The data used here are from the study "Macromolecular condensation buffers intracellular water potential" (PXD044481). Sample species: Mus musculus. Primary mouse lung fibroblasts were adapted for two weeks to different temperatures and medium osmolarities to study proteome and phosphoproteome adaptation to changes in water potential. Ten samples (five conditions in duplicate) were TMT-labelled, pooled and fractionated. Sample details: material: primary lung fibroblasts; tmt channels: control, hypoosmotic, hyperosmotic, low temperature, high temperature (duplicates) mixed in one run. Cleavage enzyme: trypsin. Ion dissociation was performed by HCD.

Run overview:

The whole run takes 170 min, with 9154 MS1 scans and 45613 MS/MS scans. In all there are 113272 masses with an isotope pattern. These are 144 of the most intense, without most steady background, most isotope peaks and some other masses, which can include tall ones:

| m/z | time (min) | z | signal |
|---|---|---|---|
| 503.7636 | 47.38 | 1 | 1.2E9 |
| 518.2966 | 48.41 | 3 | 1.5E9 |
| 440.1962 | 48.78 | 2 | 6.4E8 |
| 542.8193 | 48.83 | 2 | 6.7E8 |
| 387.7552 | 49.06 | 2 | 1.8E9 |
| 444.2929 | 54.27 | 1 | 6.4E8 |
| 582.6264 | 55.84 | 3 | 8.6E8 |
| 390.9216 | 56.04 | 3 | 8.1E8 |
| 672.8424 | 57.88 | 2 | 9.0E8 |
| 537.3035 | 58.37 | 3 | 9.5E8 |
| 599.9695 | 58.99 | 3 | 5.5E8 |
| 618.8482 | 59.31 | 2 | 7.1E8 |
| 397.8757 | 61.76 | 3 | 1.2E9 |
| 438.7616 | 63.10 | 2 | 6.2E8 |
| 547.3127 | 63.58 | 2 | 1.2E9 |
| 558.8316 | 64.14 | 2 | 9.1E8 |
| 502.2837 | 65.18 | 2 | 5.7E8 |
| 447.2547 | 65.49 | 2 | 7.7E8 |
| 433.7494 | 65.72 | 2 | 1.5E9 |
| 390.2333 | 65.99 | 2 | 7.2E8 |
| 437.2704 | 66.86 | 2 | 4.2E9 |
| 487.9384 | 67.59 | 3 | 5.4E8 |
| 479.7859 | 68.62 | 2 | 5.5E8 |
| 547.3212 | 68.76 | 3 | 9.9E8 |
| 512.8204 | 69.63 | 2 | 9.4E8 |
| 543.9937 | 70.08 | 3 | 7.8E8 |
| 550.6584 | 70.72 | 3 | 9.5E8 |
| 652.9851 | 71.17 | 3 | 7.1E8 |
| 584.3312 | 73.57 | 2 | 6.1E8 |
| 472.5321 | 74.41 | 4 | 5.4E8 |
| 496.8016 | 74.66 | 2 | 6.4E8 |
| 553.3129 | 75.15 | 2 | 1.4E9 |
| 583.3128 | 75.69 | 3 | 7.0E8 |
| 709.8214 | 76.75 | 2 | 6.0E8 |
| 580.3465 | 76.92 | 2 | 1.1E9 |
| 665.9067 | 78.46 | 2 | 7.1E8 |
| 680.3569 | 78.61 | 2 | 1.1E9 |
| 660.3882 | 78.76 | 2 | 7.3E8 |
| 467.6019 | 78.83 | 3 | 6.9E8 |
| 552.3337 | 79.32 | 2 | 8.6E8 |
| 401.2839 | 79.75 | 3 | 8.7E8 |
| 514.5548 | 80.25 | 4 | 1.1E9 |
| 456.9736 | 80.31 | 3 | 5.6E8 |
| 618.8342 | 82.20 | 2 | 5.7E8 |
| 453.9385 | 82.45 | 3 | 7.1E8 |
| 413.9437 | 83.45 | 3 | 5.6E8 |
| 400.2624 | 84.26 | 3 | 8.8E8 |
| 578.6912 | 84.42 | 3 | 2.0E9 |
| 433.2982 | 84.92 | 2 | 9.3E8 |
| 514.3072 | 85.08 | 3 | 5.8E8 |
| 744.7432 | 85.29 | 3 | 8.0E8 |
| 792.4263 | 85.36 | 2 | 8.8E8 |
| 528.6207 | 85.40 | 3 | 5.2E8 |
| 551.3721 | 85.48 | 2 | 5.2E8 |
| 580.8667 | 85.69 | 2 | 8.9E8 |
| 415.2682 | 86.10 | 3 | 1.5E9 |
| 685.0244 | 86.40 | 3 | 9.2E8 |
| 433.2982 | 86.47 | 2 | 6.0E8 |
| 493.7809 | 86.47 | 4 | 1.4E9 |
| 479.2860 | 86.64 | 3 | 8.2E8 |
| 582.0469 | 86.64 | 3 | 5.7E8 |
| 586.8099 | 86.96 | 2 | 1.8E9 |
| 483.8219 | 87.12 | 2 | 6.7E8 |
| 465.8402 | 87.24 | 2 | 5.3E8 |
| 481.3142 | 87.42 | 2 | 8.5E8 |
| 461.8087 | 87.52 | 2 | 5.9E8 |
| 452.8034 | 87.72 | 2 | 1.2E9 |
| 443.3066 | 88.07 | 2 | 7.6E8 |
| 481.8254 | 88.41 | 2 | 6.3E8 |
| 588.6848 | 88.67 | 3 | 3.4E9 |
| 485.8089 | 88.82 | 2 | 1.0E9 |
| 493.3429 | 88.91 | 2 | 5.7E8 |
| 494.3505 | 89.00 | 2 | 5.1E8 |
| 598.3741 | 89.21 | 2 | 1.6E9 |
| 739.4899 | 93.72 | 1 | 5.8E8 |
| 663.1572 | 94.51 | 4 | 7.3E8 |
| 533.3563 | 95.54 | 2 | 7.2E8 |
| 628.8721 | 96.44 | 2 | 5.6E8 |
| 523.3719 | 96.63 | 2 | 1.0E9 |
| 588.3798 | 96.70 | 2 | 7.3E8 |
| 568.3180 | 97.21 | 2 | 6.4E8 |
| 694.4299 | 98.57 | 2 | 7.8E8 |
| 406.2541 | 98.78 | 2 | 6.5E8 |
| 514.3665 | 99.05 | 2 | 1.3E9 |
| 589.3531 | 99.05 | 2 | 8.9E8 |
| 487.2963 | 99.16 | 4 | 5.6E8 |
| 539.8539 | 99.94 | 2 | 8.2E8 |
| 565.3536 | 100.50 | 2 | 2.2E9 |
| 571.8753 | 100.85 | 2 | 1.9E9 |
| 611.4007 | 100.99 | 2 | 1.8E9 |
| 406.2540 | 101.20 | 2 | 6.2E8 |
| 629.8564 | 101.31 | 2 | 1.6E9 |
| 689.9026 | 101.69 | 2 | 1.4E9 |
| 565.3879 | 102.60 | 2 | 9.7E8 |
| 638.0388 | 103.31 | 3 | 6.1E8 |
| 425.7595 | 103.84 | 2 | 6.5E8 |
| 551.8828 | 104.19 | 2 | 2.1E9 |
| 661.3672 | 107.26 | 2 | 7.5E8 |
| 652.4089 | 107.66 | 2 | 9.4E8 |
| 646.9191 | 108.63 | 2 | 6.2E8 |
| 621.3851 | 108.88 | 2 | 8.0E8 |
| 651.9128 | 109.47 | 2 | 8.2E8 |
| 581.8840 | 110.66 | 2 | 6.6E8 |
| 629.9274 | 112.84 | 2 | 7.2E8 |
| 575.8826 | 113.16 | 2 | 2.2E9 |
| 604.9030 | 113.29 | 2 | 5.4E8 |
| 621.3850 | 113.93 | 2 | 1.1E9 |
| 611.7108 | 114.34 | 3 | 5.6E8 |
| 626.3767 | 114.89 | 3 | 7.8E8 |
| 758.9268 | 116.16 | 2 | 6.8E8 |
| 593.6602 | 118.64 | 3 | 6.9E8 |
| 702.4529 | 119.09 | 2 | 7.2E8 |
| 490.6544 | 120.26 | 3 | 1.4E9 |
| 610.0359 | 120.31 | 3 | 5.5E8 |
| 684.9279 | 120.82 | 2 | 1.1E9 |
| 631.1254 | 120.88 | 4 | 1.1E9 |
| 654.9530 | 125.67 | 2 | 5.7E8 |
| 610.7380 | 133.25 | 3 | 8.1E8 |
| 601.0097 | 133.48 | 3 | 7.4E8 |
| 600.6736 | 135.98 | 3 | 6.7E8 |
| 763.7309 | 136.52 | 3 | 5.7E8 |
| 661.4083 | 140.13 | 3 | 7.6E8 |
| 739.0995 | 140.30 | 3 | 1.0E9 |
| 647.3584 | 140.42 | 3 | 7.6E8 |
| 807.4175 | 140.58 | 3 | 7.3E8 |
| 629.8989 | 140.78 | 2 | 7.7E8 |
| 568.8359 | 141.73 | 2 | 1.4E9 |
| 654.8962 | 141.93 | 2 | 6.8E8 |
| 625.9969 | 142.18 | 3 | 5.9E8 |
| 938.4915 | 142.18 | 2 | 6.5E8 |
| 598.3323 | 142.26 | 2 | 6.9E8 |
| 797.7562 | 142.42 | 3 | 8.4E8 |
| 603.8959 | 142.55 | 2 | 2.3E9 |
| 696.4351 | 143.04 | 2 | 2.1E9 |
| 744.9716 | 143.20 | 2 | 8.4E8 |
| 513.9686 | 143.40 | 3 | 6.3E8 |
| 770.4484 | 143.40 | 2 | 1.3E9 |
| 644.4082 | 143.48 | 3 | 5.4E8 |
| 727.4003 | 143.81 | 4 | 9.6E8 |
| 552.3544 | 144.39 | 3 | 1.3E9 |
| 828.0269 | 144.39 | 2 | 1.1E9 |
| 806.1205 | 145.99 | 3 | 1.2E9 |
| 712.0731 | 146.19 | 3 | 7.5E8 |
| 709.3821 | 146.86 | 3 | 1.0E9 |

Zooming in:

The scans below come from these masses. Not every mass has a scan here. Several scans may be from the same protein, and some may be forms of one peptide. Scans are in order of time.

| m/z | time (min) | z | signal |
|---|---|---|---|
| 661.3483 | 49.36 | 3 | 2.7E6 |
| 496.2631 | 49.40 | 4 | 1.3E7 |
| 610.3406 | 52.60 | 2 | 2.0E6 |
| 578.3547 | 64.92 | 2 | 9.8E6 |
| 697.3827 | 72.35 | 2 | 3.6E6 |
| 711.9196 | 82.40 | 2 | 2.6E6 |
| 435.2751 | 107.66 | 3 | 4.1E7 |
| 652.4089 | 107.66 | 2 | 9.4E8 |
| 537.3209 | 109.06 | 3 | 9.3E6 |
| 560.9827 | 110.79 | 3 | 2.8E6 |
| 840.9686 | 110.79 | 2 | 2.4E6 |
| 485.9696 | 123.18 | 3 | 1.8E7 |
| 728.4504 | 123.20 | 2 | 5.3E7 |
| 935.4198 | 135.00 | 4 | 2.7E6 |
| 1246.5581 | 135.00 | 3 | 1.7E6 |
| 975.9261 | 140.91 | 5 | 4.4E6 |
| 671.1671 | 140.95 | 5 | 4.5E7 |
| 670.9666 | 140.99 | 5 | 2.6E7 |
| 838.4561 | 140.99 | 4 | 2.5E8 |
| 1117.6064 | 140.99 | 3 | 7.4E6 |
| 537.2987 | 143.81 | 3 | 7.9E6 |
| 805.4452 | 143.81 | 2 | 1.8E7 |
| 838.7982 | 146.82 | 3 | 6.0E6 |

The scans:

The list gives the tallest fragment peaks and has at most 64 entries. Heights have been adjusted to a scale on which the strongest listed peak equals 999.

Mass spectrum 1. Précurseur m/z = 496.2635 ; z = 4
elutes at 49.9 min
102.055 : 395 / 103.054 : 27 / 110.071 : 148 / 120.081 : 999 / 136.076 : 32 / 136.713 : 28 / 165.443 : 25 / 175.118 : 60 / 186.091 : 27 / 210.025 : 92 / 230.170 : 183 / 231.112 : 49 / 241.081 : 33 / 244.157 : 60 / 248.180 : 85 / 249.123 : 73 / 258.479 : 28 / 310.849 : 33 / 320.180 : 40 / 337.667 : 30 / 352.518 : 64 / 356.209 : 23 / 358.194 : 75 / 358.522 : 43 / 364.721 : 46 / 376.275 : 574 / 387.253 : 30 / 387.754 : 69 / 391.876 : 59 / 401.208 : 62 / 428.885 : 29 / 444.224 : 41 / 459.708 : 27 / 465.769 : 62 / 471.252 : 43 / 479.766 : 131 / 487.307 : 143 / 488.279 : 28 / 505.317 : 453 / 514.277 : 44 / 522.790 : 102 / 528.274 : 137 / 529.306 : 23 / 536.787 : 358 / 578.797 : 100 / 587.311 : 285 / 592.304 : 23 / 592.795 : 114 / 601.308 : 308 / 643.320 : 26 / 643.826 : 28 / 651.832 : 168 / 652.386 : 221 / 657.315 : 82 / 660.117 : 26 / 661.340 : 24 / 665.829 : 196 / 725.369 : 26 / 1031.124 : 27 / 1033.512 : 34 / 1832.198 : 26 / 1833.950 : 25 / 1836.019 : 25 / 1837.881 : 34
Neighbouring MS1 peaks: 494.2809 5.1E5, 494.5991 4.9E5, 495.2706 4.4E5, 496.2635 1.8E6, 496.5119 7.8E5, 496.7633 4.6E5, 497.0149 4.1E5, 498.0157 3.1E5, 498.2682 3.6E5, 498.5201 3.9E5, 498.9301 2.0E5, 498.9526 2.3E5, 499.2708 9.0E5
Suggested sequence: [TMT6plex]-RRGETENEEFEK[TMT6plex], probability 0.99
Assignments: Imm-E 102.055, Imm-F 120.081, whole tag 230.170, y2-H2O++ 244.157, b6+++ 320.180, b4-NH3++ 356.209, b7+++ 358.194, b4++ 364.721, y1 376.275, b8+++ 401.208, b9+++ 444.224, b6-NH3++ 471.252, b6++ 479.766, y2-H2O 487.307, y2 505.317, b7-NH3++ 528.274, b7++ 536.787, b8-H2O++ 592.304, b8-NH3++ 592.795, b8++ 601.308, y3 652.386, b9-NH3++ 657.315, b9++ 665.829

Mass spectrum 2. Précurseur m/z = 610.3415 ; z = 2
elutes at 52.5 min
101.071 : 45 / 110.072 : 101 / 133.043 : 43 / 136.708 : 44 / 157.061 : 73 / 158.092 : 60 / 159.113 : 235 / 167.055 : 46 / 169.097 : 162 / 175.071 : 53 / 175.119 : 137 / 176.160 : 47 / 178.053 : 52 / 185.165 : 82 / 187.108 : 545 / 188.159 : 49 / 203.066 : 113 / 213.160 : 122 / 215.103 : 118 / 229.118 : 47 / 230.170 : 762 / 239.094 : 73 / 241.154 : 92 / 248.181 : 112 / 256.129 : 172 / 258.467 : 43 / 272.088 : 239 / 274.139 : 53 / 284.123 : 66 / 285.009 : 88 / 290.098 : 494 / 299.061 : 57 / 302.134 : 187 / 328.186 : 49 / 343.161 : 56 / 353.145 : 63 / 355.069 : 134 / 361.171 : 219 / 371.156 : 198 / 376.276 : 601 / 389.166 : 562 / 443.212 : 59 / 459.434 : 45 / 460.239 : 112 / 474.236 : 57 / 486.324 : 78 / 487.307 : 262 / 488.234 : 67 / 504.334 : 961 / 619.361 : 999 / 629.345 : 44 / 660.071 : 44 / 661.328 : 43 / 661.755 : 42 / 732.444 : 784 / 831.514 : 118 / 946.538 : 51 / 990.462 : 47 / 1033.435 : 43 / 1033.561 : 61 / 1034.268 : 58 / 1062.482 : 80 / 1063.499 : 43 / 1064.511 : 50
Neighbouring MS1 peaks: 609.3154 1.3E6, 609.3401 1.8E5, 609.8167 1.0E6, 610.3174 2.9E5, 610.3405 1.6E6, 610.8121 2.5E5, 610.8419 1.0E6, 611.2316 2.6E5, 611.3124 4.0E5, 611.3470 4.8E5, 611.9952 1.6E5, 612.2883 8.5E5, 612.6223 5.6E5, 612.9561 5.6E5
Suggested sequence: VSSDVIDQK[TMT6plex], probability 0.99
Assignments: Imm-Q 101.071, internal SS-H2O 157.061, a2 159.113, b2-H2O 169.097, internal SS 175.071, internal VI-CO 185.165, b2 187.108, internal SD 203.066, internal VI 213.160, internal DV 215.103, internal ID 229.118, whole tag 230.170, b3-H2O 256.129, internal SSD-H2O 272.088, b3 274.139, internal SDV-H2O 284.123, internal SSD 290.098, internal SDV 302.134, internal DVI 328.186, a4 361.171, b4-H2O 371.156, y1 376.276, b4 389.166, internal DVID 443.212, a5 460.239, y2-H2O 486.324, y2-NH3 487.307, b5 488.234, y2 504.334, y3 619.361, y4 732.444, y5 831.514, y6 946.538

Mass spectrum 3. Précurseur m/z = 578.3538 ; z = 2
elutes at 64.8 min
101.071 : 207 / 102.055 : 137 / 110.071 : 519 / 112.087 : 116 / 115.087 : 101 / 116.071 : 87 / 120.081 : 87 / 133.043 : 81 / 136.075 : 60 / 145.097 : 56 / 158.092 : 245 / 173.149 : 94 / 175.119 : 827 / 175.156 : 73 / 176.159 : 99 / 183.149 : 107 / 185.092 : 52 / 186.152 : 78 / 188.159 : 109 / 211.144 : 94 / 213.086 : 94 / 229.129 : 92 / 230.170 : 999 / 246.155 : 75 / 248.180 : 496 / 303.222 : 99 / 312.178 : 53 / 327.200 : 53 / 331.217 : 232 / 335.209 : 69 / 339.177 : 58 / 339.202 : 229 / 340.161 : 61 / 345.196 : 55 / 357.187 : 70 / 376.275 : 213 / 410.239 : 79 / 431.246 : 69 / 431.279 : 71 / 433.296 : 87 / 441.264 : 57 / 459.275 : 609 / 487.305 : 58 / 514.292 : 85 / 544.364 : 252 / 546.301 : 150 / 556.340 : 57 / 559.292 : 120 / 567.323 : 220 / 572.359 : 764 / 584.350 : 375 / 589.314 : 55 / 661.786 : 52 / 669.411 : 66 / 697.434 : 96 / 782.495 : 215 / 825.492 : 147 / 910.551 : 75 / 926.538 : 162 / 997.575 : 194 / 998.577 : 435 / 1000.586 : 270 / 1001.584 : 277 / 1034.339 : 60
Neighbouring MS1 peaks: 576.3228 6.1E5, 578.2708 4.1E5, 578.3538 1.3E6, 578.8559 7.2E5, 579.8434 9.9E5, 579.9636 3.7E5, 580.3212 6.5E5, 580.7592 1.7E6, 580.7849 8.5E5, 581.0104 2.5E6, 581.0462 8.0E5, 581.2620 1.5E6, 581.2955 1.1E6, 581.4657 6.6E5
Suggested sequence: [TMT6plex]-TQIPLQAR, probability 0.99
Assignments: Imm-Q 101.071, Imm-R-NH3 112.087, y1-NH3 158.092, y1 175.119, internal IP-CO 183.149, internal IP 211.144, y2-NH3 229.129, whole tag 230.170, y2 246.155, a1 303.222, b1 331.217, internal QIP 339.202, y3-NH3 357.187, internal PLQA 410.239, a2 431.279, b2-H2O 441.264, b2 459.275, a3 544.364, y5-NH3 567.323, b3 572.359, y5 584.350, b4 669.411, y6 697.434, b5 782.495, y7 825.492, b6 910.551

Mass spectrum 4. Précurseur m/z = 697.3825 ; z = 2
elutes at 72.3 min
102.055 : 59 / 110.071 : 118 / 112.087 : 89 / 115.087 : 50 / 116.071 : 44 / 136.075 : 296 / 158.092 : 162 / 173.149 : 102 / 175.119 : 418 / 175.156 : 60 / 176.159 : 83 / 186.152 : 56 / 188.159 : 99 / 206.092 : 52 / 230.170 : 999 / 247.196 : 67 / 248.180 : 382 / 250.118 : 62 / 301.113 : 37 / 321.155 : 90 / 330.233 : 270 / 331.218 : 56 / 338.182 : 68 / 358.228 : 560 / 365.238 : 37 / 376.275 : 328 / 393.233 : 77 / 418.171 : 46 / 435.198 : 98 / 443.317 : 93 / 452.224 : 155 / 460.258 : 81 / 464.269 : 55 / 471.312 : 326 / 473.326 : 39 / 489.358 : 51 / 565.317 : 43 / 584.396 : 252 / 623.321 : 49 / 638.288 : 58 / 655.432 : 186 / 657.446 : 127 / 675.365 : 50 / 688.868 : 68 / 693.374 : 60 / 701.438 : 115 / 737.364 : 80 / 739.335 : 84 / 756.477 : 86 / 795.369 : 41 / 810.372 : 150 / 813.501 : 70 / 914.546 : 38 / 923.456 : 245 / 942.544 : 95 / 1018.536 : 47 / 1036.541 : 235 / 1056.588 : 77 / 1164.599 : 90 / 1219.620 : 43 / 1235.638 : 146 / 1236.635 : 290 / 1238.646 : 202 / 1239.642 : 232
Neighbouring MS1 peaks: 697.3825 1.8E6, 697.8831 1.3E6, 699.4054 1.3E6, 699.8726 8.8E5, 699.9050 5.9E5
Suggested sequence: [TMT6plex]-QILATGENYR, probability 0.99
Assignments: Imm-E 102.055, Imm-R-NH3 112.087, Imm-Y 136.075, y1-NH3 158.092, y1 175.119, whole tag 230.170, internal GEN 301.113, y2-NH3 321.155, a1 330.233, y2 338.182, b1 358.228, y3-NH3 435.198, a2 443.317, y3 452.224, b2 471.312, b3 584.396, y5 638.288, b4 655.432, p-NH3++ 688.868, y6 739.335, b5 756.477, y7 810.372, b6 813.501, a7 914.546, y8 923.456, b7 942.544, y9-H2O 1018.536, y9 1036.541, b8 1056.588

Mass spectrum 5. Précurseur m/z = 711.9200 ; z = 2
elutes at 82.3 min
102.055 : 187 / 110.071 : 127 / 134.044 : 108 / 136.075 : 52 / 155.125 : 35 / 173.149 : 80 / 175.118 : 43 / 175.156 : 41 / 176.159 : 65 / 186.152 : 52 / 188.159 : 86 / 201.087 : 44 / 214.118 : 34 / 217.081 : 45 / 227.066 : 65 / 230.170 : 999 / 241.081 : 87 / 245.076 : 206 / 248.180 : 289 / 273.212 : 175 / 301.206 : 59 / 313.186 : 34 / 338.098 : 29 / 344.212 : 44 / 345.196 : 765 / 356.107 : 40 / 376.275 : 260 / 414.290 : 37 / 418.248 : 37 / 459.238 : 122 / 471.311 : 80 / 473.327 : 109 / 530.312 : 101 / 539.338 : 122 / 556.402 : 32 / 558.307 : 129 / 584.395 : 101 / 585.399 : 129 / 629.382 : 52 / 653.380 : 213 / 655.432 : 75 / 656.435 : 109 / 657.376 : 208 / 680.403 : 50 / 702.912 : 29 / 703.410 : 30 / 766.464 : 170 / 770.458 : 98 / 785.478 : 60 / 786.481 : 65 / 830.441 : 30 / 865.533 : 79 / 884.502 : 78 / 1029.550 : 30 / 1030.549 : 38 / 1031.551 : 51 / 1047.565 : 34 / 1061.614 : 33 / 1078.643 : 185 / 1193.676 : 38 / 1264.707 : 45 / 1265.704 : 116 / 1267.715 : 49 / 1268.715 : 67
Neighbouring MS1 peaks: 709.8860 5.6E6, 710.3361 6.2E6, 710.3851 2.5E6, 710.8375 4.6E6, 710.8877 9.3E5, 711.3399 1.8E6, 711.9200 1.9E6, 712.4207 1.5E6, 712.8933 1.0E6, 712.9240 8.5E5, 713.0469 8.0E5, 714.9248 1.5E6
Suggested sequence: [TMT6plex]-N[Deamidated]NVVINYK[TMT6plex], probability 0.98
Assignments: Imm-Y 136.075, whole tag 230.170, internal NVV 313.186, b1 345.196, y1 376.275, b2 459.238, a3 530.312, y2 539.338, b3 558.307, a4 629.382, y3 653.380, b4 657.376, p-H2O++ 702.912, p-NH3++ 703.410, y4 766.464, b5 770.458, y5 865.533, b6 884.502, b7-H2O 1029.550, b7-H2O iso1 1030.549, b7 1047.565, y7-NH3 1061.614, y7 1078.643

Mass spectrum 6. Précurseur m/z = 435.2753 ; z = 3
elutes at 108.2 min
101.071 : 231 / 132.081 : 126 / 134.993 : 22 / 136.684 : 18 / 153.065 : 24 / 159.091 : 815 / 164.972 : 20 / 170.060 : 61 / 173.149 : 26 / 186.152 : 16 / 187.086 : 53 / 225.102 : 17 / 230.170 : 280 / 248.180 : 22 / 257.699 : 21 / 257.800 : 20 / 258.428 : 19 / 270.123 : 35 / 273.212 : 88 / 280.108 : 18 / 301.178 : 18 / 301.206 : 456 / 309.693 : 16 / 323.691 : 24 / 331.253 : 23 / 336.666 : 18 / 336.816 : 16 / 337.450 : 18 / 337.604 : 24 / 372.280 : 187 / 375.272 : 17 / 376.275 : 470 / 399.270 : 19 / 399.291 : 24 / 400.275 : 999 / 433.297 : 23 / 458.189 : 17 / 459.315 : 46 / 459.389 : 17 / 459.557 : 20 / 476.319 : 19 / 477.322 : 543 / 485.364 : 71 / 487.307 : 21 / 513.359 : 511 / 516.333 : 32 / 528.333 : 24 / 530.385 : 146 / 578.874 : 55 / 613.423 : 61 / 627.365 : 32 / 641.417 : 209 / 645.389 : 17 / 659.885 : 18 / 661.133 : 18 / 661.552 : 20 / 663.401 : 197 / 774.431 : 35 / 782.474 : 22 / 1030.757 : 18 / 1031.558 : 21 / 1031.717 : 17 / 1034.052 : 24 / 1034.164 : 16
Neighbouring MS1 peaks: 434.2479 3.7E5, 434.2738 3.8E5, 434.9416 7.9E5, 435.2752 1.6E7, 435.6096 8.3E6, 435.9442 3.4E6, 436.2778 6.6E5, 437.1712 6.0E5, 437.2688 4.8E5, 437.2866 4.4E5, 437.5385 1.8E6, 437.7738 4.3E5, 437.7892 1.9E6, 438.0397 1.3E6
Suggested sequence: [TMT6plex]-AVLQWTK[TMT6plex], probability 0.98
Assignments: Imm-Q 101.071, Imm-W 159.091, whole tag 230.170, a1 273.212, b1 301.206, y3-NH3++ 323.691, a2 372.280, y1 376.275, b2 400.275, y2-H2O 459.315, y2 477.322, a3 485.364, b3 513.359, a4 613.423, b4 641.417, y3-H2O 645.389, y3 663.401, y4-NH3 774.431

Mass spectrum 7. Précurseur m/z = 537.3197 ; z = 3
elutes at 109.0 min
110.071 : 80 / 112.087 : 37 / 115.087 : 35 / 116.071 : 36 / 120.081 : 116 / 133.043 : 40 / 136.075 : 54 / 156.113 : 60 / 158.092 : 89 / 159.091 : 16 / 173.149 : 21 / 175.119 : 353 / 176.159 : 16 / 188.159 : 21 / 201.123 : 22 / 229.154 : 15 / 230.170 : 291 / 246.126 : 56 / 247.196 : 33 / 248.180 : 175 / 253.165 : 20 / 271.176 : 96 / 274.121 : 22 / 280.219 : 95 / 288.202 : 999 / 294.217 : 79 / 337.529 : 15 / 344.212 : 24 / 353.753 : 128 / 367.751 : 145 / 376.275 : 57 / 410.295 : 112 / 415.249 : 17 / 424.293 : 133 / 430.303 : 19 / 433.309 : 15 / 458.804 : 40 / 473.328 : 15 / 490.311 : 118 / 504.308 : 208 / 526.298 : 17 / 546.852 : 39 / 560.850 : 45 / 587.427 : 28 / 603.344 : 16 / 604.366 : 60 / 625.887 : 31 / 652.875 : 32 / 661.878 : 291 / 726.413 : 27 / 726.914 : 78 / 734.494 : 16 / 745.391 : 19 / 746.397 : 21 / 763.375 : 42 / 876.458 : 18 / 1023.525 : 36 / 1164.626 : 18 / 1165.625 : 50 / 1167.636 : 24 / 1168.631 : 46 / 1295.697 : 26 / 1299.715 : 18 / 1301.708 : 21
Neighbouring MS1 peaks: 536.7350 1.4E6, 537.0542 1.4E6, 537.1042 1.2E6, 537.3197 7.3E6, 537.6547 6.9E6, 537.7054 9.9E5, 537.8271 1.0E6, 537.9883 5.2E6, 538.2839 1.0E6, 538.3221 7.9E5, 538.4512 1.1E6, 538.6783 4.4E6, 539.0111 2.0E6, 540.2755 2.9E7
Suggested sequence: [TMT6plex]-K[TMT6plex]FIC[Carbamidomethyl]ISDLR, probability 0.99
Assignments: Imm-R-NH3 112.087, Imm-F 120.081, Imm-C(cam) 133.043, y1-NH3 158.092, y1 175.119, internal IS 201.123, whole tag 230.170, internal IC[Carbamidomethyl]-CO 246.126, y2-NH3 271.176, internal IC[Carbamidomethyl] 274.121, y2 288.202, b1++ 294.217, b2++ 367.751, b3++ 424.293, b4++ 504.308, b5++ 560.850, b1 587.427, y5 603.344, b6++ 604.366, b7-H2O++ 652.875, b7++ 661.878, b2 734.494, y6 763.375, y7 876.458, y8 1023.525

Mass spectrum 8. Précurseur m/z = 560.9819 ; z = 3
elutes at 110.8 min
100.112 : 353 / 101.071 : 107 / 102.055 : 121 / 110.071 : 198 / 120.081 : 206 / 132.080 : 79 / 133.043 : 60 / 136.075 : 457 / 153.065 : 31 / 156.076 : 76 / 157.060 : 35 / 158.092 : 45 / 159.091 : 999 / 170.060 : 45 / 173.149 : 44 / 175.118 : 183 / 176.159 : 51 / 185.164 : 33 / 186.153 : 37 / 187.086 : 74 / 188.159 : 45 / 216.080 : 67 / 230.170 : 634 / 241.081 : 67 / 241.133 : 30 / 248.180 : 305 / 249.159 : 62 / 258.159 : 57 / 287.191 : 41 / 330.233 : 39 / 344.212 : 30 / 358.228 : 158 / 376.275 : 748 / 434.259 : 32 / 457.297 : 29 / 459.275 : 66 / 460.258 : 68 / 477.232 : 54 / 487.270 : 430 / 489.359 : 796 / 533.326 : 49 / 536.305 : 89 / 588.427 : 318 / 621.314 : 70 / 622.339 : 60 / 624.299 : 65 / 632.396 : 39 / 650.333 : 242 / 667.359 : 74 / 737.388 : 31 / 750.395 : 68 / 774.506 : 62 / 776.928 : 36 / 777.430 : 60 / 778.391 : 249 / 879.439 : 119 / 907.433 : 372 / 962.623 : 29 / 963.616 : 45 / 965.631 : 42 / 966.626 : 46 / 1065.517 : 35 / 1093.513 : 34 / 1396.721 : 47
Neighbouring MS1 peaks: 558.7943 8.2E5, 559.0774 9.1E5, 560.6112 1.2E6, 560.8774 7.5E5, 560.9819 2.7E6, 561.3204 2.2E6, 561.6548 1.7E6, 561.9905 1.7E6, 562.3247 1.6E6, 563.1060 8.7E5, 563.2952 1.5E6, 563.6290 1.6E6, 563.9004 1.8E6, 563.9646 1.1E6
Suggested sequence: [TMT6plex]-QEYQEWVIK[TMT6plex], probability 0.99
Assignments: Imm-Q 101.071, Imm-E 102.055, Imm-Y 136.075, Imm-W 159.091, whole tag 230.170, a1 330.233, b1 358.228, y1 376.275, a2 459.275, b2 487.270, y2 489.359, y3 588.427, a3 622.339, b3 650.333, a4 750.395, y4 774.506, b4 778.391, a5 879.439, b5 907.433, a6 1065.517, b6 1093.513

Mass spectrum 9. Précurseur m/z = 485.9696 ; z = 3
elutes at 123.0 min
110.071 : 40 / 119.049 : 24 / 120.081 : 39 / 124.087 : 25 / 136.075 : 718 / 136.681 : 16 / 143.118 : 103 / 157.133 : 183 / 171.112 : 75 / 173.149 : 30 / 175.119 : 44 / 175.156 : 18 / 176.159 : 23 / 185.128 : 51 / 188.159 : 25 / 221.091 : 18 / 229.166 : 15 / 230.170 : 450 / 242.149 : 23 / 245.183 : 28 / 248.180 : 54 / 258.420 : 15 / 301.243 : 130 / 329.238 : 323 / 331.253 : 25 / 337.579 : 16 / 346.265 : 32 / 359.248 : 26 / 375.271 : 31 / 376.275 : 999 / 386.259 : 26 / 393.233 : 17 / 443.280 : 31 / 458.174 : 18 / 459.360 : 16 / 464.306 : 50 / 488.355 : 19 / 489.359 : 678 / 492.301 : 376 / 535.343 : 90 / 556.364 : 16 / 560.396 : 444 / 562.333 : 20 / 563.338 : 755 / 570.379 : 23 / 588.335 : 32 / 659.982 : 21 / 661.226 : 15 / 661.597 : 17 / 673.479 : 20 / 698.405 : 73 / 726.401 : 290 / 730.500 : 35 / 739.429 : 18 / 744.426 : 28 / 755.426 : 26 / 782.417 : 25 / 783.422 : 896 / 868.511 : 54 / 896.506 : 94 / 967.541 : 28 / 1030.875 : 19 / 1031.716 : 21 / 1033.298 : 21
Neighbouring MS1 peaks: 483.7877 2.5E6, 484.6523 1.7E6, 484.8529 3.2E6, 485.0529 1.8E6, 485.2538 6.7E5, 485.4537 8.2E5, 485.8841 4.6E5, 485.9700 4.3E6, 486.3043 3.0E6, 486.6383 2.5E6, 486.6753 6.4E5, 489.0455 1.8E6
Suggested sequence: [TMT6plex]-VYAYGLALK[TMT6plex], probability 0.99
Assignments: Imm-Y 136.075, internal GL-CO 143.118, internal LA-CO 157.133, internal GL 171.112, internal LA 185.128, internal YG 221.091, whole tag 230.170, internal GLA 242.149, y2++ 245.183, a1 301.243, b1 329.238, y1-NH3 359.248, y1 376.275, a2 464.306, y2 489.359, b2 492.301, a3 535.343, y3 560.396, b3 563.338, y4 673.479, a4 698.405, b4 726.401, y5 730.500, a5 755.426, b5 783.422, a6 868.511, b6 896.506, b7 967.541

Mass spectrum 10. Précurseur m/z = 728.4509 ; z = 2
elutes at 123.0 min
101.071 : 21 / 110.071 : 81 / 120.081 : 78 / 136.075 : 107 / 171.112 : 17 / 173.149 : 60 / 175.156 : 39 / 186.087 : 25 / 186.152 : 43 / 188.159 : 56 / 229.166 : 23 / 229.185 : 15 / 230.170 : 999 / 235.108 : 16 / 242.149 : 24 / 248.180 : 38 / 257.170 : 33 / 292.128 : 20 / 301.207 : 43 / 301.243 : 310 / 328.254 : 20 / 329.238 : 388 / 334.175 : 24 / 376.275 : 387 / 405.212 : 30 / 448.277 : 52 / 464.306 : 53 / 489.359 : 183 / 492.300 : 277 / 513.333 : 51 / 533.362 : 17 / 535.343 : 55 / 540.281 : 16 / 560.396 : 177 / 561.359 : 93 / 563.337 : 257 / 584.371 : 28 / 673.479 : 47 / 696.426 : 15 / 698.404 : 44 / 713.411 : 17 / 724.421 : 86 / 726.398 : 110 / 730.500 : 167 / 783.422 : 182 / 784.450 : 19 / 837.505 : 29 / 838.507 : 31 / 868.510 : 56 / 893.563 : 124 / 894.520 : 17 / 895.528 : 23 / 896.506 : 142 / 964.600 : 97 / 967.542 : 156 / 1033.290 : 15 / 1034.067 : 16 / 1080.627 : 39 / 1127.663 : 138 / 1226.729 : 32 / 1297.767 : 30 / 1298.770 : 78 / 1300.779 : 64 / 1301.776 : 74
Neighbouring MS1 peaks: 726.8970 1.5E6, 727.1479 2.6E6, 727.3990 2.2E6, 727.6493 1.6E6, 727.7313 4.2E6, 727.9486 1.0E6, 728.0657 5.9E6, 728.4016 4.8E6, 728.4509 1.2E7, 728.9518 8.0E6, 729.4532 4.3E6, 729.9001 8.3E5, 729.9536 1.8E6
Same neutral mass as scan 9, in a different charge state and at about the same time. The peaks in common include that scan's b5, b6, b7, y1, y2, y3, y4 and y5.
Suggested sequence: [TMT6plex]-VYAYGLALK[TMT6plex], probability 0.99
Assignments: Imm-Y 136.075, internal GL 171.112, whole tag 230.170, internal YA 235.108, internal GLA 242.149, internal AYG 292.128, a1 301.243, b1 329.238, internal YGL 334.175, y1 376.275, internal AYGL 405.212, a2 464.306, y2 489.359, b2 492.300, a3 535.343, y3 560.396, b3 563.337, y4 673.479, a4 698.404, b4 726.398, y5 730.500, b5 783.422, a6 868.510, y6 893.563, b6 896.506, y7 964.600, b7 967.542, b8 1080.627, y8 1127.663
Apparently also in the isolation window: [TMT6plex]-AFLYLGQNNFAEAHK[TMT6plex]/3 at m/z 727.73, with b2 448.277, y2 513.333, b3 561.359, y3 584.371, y4 713.411, b4 724.421, y5 784.450, b5 837.505, b6 894.520

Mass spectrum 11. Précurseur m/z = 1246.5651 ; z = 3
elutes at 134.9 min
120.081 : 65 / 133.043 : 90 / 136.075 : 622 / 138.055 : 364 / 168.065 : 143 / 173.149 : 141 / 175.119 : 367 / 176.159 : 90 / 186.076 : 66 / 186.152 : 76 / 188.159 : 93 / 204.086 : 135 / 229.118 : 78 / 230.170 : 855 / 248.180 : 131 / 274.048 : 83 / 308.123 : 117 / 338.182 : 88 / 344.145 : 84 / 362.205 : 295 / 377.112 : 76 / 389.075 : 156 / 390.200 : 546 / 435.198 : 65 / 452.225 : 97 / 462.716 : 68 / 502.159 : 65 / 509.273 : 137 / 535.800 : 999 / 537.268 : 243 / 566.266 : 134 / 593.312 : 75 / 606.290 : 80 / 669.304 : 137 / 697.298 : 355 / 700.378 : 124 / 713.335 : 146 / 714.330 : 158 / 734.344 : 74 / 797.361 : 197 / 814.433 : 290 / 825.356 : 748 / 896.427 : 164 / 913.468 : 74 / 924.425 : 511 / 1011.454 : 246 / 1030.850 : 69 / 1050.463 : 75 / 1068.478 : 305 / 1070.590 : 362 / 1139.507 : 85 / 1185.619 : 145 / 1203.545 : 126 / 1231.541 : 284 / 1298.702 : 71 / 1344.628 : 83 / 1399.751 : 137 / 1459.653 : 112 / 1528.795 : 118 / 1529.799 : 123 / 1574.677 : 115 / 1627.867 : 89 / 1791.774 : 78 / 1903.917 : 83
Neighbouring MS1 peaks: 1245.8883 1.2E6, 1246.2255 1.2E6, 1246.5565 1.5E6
Suggested sequence: [TMT6plex]-C[Carbamidomethyl]FC[Carbamidomethyl]QVSGYLDDC[Carbamidomethyl]TC[Carbamidomethyl]DVETIDK[TMT6plex]FNNYR, probability 0.99
Assignments: Imm-F 120.081, Imm-C(cam) 133.043, Imm-Y 136.075, y1 175.119, internal LD 229.118, whole tag 230.170, internal SGY 308.123, y2 338.182, internal LDD 344.145, a1 362.205, internal DC[Carbamidomethyl]T 377.112, b1 390.200, y3-NH3 435.198, y3 452.225, a2 509.273, y6++ 535.800, b2 537.268, y4 566.266, y7++ 593.312, a3 669.304, b3 697.298, y9++ 700.378, y5 713.335, a4 797.361, y11++ 814.433, b4 825.356, a5 896.427, b5 924.425, b6 1011.454, b7-H2O 1050.463, b7 1068.478, y6 1070.590, y7 1185.619, a8 1203.545, b8 1231.541, y8 1298.702, b9 1344.628, y9 1399.751, b10 1459.653, y10 1528.795, y10 iso1 1529.799, b11 1574.677, y11 1627.867

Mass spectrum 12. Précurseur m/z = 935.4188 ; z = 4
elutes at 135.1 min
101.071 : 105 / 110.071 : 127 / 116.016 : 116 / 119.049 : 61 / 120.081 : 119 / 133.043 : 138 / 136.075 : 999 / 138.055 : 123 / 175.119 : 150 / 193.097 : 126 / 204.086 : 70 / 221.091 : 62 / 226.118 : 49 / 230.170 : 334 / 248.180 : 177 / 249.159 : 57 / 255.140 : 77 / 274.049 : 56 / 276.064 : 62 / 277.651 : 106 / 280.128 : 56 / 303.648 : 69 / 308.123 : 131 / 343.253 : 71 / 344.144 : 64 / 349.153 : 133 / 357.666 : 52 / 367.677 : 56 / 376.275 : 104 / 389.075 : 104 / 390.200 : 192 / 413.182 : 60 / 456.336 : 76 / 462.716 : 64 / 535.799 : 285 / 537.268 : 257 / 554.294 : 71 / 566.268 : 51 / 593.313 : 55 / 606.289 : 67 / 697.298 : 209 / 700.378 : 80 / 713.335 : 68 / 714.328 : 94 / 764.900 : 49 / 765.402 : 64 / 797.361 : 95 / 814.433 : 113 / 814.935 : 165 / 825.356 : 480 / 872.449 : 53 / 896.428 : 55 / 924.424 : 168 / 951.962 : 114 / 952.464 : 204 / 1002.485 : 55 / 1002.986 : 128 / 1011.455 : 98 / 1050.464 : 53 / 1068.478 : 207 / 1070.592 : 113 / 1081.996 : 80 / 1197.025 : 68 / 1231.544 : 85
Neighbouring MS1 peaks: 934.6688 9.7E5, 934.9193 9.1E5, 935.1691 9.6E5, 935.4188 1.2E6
Suggested sequence: [TMT6plex]-C[Carbamidomethyl]FC[Carbamidomethyl]QVSGYLDDC[Carbamidomethyl]TC[Carbamidomethyl]DVETIDK[TMT6plex]FNNYR at M+1, probability 0.99
Assignments: Imm-Q 101.071, Imm-F 120.081, Imm-C(cam) 133.043, Imm-Y 136.075, y1 175.119, internal GY-CO 193.097, internal GY 221.091, whole tag 230.170, internal DC[Carbamidomethyl] 276.064, internal SGY 308.123, internal LDD 344.144, b1 390.200, y6++ 535.799, b2 537.268, y4 566.268, y7++ 593.313, b3 697.298, y9++ 700.378, y5 713.335, y10++ 764.900, y10++ iso1 765.402, a4 797.361, y11++ 814.433, y11++ iso1 814.935, b4 825.356, a5 896.428, b5 924.424, y13++ 951.962, y13++ iso1 952.464, y14++ 1002.485, y14++ iso1 1002.986, b6 1011.455, b7-H2O 1050.464, b7 1068.478, y6 1070.592, b8 1231.544

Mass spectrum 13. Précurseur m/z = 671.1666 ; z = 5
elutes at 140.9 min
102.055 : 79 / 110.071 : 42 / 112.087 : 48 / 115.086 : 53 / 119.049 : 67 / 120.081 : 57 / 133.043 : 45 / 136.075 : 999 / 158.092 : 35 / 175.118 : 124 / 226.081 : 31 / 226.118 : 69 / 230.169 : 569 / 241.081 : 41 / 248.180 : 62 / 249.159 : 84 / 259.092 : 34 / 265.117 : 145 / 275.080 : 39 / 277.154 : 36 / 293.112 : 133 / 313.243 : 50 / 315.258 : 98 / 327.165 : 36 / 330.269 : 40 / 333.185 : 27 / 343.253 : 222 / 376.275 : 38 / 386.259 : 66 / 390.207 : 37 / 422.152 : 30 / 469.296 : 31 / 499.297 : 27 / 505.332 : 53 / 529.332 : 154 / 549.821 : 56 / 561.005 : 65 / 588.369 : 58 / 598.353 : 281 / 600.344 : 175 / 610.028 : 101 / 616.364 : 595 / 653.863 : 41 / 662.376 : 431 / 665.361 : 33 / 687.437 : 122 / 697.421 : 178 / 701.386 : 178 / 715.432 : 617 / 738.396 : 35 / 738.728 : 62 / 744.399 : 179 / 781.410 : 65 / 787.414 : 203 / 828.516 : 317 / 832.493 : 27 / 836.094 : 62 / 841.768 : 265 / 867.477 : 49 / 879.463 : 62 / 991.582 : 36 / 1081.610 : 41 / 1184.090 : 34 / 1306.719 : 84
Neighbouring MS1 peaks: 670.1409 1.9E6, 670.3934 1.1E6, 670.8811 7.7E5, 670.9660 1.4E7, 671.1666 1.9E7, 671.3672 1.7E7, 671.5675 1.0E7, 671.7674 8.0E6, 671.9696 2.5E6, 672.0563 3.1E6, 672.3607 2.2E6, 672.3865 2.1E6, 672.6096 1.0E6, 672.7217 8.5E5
Suggested sequence: [TMT6plex]-IWSVIYEENC[Carbamidomethyl]FK[TMT6plex]PQTIQRPLASGR at M+1, probability 0.95
Assignments: Imm-E 102.055, Imm-R-NH3 112.087, Imm-F 120.081, Imm-C(cam) 133.043, Imm-Y 136.075, y1-NH3 158.092, y1 175.118, internal PQ 226.118, whole tag 230.169, internal EE-H2O 241.081, internal IY-CO 249.159, internal EE 259.092, internal YE-CO 265.117, internal NC[Carbamidomethyl] 275.080, internal IY 277.154, internal YE 293.112, a1 315.258, internal PQT 327.165, b1 343.253, y4 390.207, internal YEE 422.152, y9++ 499.297, internal FK[TMT6plex] 505.332, b2 529.332, y10++ 549.821, y13+++ 561.005, a3 588.369, b3-H2O 598.353, y6 600.344, y14+++ 610.028, b3 616.364, y12-NH3++ 653.863, y12++ 662.376, internal C[Carbamidomethyl]FK[TMT6plex] 665.361, a4 687.437, b4-H2O 697.421, y16+++ 701.386, b4 715.432, y17+++ 744.399, y18+++ 787.414, b5 828.516, y13-NH3++ 832.493, y19+++ 841.768, y8-NH3 867.477, y20+++ 879.463, b6 991.582, y10-NH3 1081.610, y12-NH3 1306.719

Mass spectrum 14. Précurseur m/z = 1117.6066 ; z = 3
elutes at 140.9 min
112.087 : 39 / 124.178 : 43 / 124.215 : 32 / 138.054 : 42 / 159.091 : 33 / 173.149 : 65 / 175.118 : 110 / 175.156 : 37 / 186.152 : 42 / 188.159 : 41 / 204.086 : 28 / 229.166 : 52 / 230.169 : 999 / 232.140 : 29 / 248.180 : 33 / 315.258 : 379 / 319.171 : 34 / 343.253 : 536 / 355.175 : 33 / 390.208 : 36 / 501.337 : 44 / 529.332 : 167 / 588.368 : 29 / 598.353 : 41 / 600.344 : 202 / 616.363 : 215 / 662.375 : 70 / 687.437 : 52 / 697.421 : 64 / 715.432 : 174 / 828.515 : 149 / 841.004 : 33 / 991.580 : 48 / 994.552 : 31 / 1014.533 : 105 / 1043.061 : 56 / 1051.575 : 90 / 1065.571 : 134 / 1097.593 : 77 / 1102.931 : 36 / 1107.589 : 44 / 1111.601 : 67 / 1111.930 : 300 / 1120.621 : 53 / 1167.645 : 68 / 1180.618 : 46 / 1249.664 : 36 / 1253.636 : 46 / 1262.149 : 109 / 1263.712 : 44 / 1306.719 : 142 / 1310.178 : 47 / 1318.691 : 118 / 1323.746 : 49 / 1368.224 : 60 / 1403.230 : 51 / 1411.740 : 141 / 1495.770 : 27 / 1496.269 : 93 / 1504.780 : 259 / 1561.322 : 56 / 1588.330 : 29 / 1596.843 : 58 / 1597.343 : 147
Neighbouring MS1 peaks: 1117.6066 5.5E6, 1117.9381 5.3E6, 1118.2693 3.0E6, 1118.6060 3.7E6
Suggested sequence: [TMT6plex]-IWSVIYEENC[Carbamidomethyl]FK[TMT6plex]PQTIQRPLASGR, probability 0.99
Assignments: Imm-R-NH3 112.087, Imm-W 159.091, y1 175.118, whole tag 230.169, y2 232.140, a1 315.258, y3 319.171, b1 343.253, y4 390.208, a2 501.337, b2 529.332, a3 588.368, b3-H2O 598.353, y6 600.344, b3 616.363, y12++ 662.375, a4 687.437, b4-H2O 697.421, b4 715.432, b5 828.515, y13++ 841.004, b6 991.580, y15++ 994.552, b12++ 1014.533, y16-NH3++ 1043.061, y16++ 1051.575, y17-NH3++ 1107.589, p-H2O+++ 1111.601, p-NH3+++ 1111.930, b7 1120.621, y18++ 1180.618, b8 1249.664, y19-NH3++ 1253.636, y19++ 1262.149, y12-NH3 1306.719, y20-NH3++ 1310.178, y20++ 1318.691, y12 1323.746, y21++ 1368.224, y22-NH3++ 1403.230, y22++ 1411.740, y23-H2O++ 1495.770, y23-NH3++ 1496.269, y23++ 1504.780

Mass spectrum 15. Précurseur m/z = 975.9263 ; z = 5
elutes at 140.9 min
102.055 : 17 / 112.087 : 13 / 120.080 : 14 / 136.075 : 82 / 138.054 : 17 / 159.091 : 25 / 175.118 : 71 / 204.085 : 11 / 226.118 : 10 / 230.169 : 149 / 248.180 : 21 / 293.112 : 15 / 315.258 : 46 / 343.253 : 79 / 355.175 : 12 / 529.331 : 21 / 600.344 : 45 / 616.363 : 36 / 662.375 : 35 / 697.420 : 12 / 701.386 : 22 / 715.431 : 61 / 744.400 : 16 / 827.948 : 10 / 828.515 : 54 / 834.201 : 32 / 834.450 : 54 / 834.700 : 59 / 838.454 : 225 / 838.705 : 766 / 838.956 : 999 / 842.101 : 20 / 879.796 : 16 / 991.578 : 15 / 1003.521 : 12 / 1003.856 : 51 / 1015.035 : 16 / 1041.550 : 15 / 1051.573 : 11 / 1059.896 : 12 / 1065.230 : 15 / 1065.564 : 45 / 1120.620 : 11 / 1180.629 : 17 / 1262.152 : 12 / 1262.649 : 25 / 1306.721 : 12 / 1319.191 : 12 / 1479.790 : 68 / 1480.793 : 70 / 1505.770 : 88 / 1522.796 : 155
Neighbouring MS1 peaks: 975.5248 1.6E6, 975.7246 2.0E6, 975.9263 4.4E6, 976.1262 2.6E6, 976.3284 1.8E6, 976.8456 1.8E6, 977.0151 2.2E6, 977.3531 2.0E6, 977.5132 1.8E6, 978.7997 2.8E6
Suggested sequence: [TMT6plex]-YTGYK[TMT6plex]GPDAWRIWSVIYEENC[Carbamidomethyl]FK[TMT6plex]PQTIQRPLASGR at M+1, probability 0.60
Assignments: Imm-E 102.055, Imm-R-NH3 112.087, Imm-F 120.080, Imm-Y 136.075, Imm-W 159.091, y1 175.118, whole tag 230.169, y6 600.344, y12++ 662.375, y16+++ 701.386, y17+++ 744.400, y23+++ 1003.521, y23+++ iso1 1003.856, y16++ 1051.573, y19++ 1262.152, y19++ iso1 1262.649, y12-NH3 1306.721

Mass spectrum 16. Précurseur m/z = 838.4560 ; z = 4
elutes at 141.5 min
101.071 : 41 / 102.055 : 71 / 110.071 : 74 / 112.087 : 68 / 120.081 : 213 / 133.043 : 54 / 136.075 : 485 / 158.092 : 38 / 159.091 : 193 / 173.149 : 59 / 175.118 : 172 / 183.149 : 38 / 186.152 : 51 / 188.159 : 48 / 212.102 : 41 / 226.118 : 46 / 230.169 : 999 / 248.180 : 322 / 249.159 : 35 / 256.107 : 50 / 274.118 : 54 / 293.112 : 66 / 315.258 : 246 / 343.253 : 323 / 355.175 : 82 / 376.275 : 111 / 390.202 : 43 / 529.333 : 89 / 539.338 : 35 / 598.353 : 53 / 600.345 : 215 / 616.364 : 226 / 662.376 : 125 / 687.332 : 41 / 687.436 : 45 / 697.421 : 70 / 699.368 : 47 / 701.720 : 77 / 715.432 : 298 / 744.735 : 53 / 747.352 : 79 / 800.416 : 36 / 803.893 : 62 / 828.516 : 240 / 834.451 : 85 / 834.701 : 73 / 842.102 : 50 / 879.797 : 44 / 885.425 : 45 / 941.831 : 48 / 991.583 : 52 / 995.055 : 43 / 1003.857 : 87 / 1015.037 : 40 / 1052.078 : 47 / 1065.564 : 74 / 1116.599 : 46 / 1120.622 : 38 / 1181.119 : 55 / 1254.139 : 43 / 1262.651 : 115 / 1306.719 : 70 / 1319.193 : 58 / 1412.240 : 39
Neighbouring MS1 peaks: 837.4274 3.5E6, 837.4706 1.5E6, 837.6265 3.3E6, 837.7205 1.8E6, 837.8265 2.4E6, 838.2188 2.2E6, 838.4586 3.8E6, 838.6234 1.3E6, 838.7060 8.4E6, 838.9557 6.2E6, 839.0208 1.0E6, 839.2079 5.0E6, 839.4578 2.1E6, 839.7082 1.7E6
The same neutral mass as scan 14, at another charge. Recurring here: that scan's b3, b4, b5, b6, b7, y1, y6 and y12++.
Suggested sequence: [TMT6plex]-IWSVIYEENC[Carbamidomethyl]FK[TMT6plex]PQTIQRPLASGR, probability 0.90
Assignments: Imm-Q 101.071, Imm-E 102.055, Imm-R-NH3 112.087, Imm-F 120.081, Imm-C(cam) 133.043, Imm-Y 136.075, y1-NH3 158.092, Imm-W 159.091, y1 175.118, internal PQ 226.118, whole tag 230.169, internal WS-H2O 256.107, internal WS 274.118, internal YE 293.112, a1 315.258, b1 343.253, b2 529.333, b3-H2O 598.353, y6 600.345, b3 616.364, y12++ 662.376, a4 687.436, b4-H2O 697.421, b4 715.432, b5 828.516, b6 991.583, b7 1120.622, y12-NH3 1306.719

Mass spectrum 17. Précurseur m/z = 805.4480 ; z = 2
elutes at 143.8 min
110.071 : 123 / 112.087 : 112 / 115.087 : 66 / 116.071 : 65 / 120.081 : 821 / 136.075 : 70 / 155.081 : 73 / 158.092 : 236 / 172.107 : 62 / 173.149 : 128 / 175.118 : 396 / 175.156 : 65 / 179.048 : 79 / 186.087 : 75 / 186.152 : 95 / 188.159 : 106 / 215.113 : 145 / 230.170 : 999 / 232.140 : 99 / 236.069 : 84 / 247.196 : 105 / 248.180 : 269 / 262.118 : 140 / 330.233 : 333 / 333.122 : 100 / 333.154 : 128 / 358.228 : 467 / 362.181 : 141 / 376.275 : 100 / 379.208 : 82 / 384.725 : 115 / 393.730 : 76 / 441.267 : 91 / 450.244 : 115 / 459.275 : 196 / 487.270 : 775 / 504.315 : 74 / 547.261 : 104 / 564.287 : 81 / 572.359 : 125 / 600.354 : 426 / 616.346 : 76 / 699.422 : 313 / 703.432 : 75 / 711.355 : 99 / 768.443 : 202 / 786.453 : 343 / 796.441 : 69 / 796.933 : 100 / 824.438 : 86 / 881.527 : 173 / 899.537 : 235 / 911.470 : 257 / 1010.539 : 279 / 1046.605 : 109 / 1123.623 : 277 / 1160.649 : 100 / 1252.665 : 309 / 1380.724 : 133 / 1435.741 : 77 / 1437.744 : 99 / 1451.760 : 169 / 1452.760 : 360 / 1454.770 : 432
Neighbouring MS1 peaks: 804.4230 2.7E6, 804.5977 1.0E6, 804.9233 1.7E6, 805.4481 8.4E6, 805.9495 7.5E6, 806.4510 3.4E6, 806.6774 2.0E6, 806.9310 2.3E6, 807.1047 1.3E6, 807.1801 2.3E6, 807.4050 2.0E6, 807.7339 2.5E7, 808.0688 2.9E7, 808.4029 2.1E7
Suggested sequence: [TMT6plex]-QEIVSLFNAFGR, probability 0.99
Assignments: Imm-R-NH3 112.087, Imm-F 120.081, y1-NH3 158.092, y1 175.118, internal NA 186.087, y2-NH3 215.113, whole tag 230.170, y2 232.140, internal FN 262.118, a1 330.233, internal FNA 333.154, b1 358.228, y3-NH3 362.181, y3 379.208, y4 450.244, a2 459.275, b2 487.270, y5-NH3 547.261, y5 564.287, a3 572.359, b3 600.354, b4 699.422, y6 711.355, b5-H2O 768.443, b5 786.453, p-H2O++ 796.441, p-NH3++ 796.933, y7 824.438, b6-H2O 881.527, b6 899.537, y8 911.470, y9 1010.539, b7 1046.605, y10 1123.623, b8 1160.649, y11 1252.665

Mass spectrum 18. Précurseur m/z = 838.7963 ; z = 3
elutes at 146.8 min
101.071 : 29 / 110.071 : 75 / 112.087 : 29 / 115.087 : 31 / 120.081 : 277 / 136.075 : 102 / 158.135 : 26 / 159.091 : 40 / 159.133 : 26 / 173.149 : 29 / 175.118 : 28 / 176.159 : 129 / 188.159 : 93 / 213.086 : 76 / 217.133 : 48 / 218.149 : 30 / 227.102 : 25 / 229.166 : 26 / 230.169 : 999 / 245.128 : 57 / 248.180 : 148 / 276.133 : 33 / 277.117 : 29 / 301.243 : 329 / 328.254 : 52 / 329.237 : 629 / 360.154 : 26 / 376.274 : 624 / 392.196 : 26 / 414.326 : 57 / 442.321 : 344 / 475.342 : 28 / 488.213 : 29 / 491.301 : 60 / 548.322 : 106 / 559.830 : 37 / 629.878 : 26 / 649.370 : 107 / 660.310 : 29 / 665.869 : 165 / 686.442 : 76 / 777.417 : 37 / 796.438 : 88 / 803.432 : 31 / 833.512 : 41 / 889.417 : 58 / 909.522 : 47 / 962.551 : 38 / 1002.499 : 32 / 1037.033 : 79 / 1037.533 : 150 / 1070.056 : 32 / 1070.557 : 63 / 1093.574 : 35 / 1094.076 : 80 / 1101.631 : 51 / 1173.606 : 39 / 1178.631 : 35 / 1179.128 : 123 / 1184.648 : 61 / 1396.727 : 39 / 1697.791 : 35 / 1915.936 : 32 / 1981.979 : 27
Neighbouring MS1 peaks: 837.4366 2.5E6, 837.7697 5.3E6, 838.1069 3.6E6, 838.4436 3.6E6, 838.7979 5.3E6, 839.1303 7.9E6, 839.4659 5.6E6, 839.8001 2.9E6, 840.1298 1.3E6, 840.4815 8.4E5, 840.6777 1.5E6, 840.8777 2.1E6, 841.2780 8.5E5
Suggested sequence: [TMT6plex]-VLPFFERPDFQLFTGN[Deamidated]K[TMT6plex], probability 0.99
Assignments: Imm-Q 101.071, Imm-R-NH3 112.087, Imm-F 120.081, internal PD 213.086, internal PF-CO 217.133, whole tag 230.169, internal PF 245.128, internal FQ 276.133, internal FE 277.117, a1 301.243, b1 329.237, internal PDF 360.154, y1 376.274, internal PFF 392.196, a2 414.326, b2 442.321, internal PDFQ 488.213, y2 491.301, y3 548.322, b7++ 559.830, y4 649.370, b9++ 665.869, b4 686.442, y5 796.438, b11++ 803.432, b5 833.512, y6 909.522, b6 962.551, y15++ 1037.033, y15++ iso1 1037.533, b16++ 1070.056, b16++ iso1 1070.557, y16++ 1093.574, y16++ iso1 1094.076, b7-NH3 1101.631, y8 1184.648, y10 1396.727

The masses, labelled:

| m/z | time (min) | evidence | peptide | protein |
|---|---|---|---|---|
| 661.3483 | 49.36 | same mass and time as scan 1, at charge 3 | [TMT6plex]-RRGETENEEFEK[TMT6plex] | Cald1 |
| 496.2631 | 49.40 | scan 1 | [TMT6plex]-RRGETENEEFEK[TMT6plex] | Cald1 |
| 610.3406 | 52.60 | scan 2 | VSSDVIDQK[TMT6plex] | Eif3l |
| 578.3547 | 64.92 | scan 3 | [TMT6plex]-TQIPLQAR | Birc2 |
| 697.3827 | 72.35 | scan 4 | [TMT6plex]-QILATGENYR | Birc2 (or a close relative) |
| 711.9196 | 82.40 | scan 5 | [TMT6plex]-N[Deamidated]NVVINYK[TMT6plex] | Prpf8 |
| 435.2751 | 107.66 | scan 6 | [TMT6plex]-AVLQWTK[TMT6plex] | Ero1a |
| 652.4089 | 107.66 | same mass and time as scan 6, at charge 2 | [TMT6plex]-AVLQWTK[TMT6plex] | Ero1a |
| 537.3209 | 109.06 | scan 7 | [TMT6plex]-K[TMT6plex]FIC[Carbamidomethyl]ISDLR | Prpf8 |
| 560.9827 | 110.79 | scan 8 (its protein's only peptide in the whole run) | [TMT6plex]-QEYQEWVIK[TMT6plex] | Ferry3 (rests on one peptide) |
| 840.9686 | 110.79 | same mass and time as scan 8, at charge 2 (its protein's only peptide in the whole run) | [TMT6plex]-QEYQEWVIK[TMT6plex] | Ferry3 (rests on one peptide) |
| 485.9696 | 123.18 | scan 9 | [TMT6plex]-VYAYGLALK[TMT6plex] | Nudt5 |
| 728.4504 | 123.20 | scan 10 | [TMT6plex]-VYAYGLALK[TMT6plex] | Nudt5 |
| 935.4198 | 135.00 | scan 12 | [TMT6plex]-C[Carbamidomethyl]FC[Carbamidomethyl]QVSGYLDDC[Carbamidomethyl]TC[Carbamidomethyl]DVETIDK[TMT6plex]FNNYR at M+1 | Ero1a |
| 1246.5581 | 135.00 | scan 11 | [TMT6plex]-C[Carbamidomethyl]FC[Carbamidomethyl]QVSGYLDDC[Carbamidomethyl]TC[Carbamidomethyl]DVETIDK[TMT6plex]FNNYR | Ero1a |
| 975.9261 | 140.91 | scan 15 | [TMT6plex]-YTGYK[TMT6plex]GPDAWRIWSVIYEENC[Carbamidomethyl]FK[TMT6plex]PQTIQRPLASGR at M+1 (uncertain) | Ero1a, if the peptide is right |
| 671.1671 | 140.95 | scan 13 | [TMT6plex]-IWSVIYEENC[Carbamidomethyl]FK[TMT6plex]PQTIQRPLASGR at M+1 | Ero1a |
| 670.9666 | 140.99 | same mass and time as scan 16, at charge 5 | [TMT6plex]-IWSVIYEENC[Carbamidomethyl]FK[TMT6plex]PQTIQRPLASGR | Ero1a |
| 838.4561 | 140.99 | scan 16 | [TMT6plex]-IWSVIYEENC[Carbamidomethyl]FK[TMT6plex]PQTIQRPLASGR | Ero1a |
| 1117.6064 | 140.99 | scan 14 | [TMT6plex]-IWSVIYEENC[Carbamidomethyl]FK[TMT6plex]PQTIQRPLASGR | Ero1a |
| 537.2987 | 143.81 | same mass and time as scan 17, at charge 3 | [TMT6plex]-QEIVSLFNAFGR | Ero1a |
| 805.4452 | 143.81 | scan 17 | [TMT6plex]-QEIVSLFNAFGR | Ero1a |
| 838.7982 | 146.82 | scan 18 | [TMT6plex]-VLPFFERPDFQLFTGN[Deamidated]K[TMT6plex] | Ero1a |

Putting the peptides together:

- Scans 3 and 4: 2 peptides of Baculoviral IAP repeat-containing protein 2 (Birc2, Q62210). These scans cover residues 410-419 and 494-501 of its 612 residues. 1 of the peptides could also come from a close relative.
- Scans 5 and 7: 2 peptides of Pre-mRNA-processing-splicing factor 8 (Prpf8, Q99PV0). These scans cover residues 1013-1020 and 2113-2121 of its 2335 residues.
- Scans 6, 11, 12, 13, 14, 16, 17 and 18: 5 peptides of ERO1-like protein alpha (Ero1a, Q8R180). These scans cover residues 35-60, 150-156, 198-221, 314-330 and 434-445 of its 464 residues. Scan 15 may belong here too.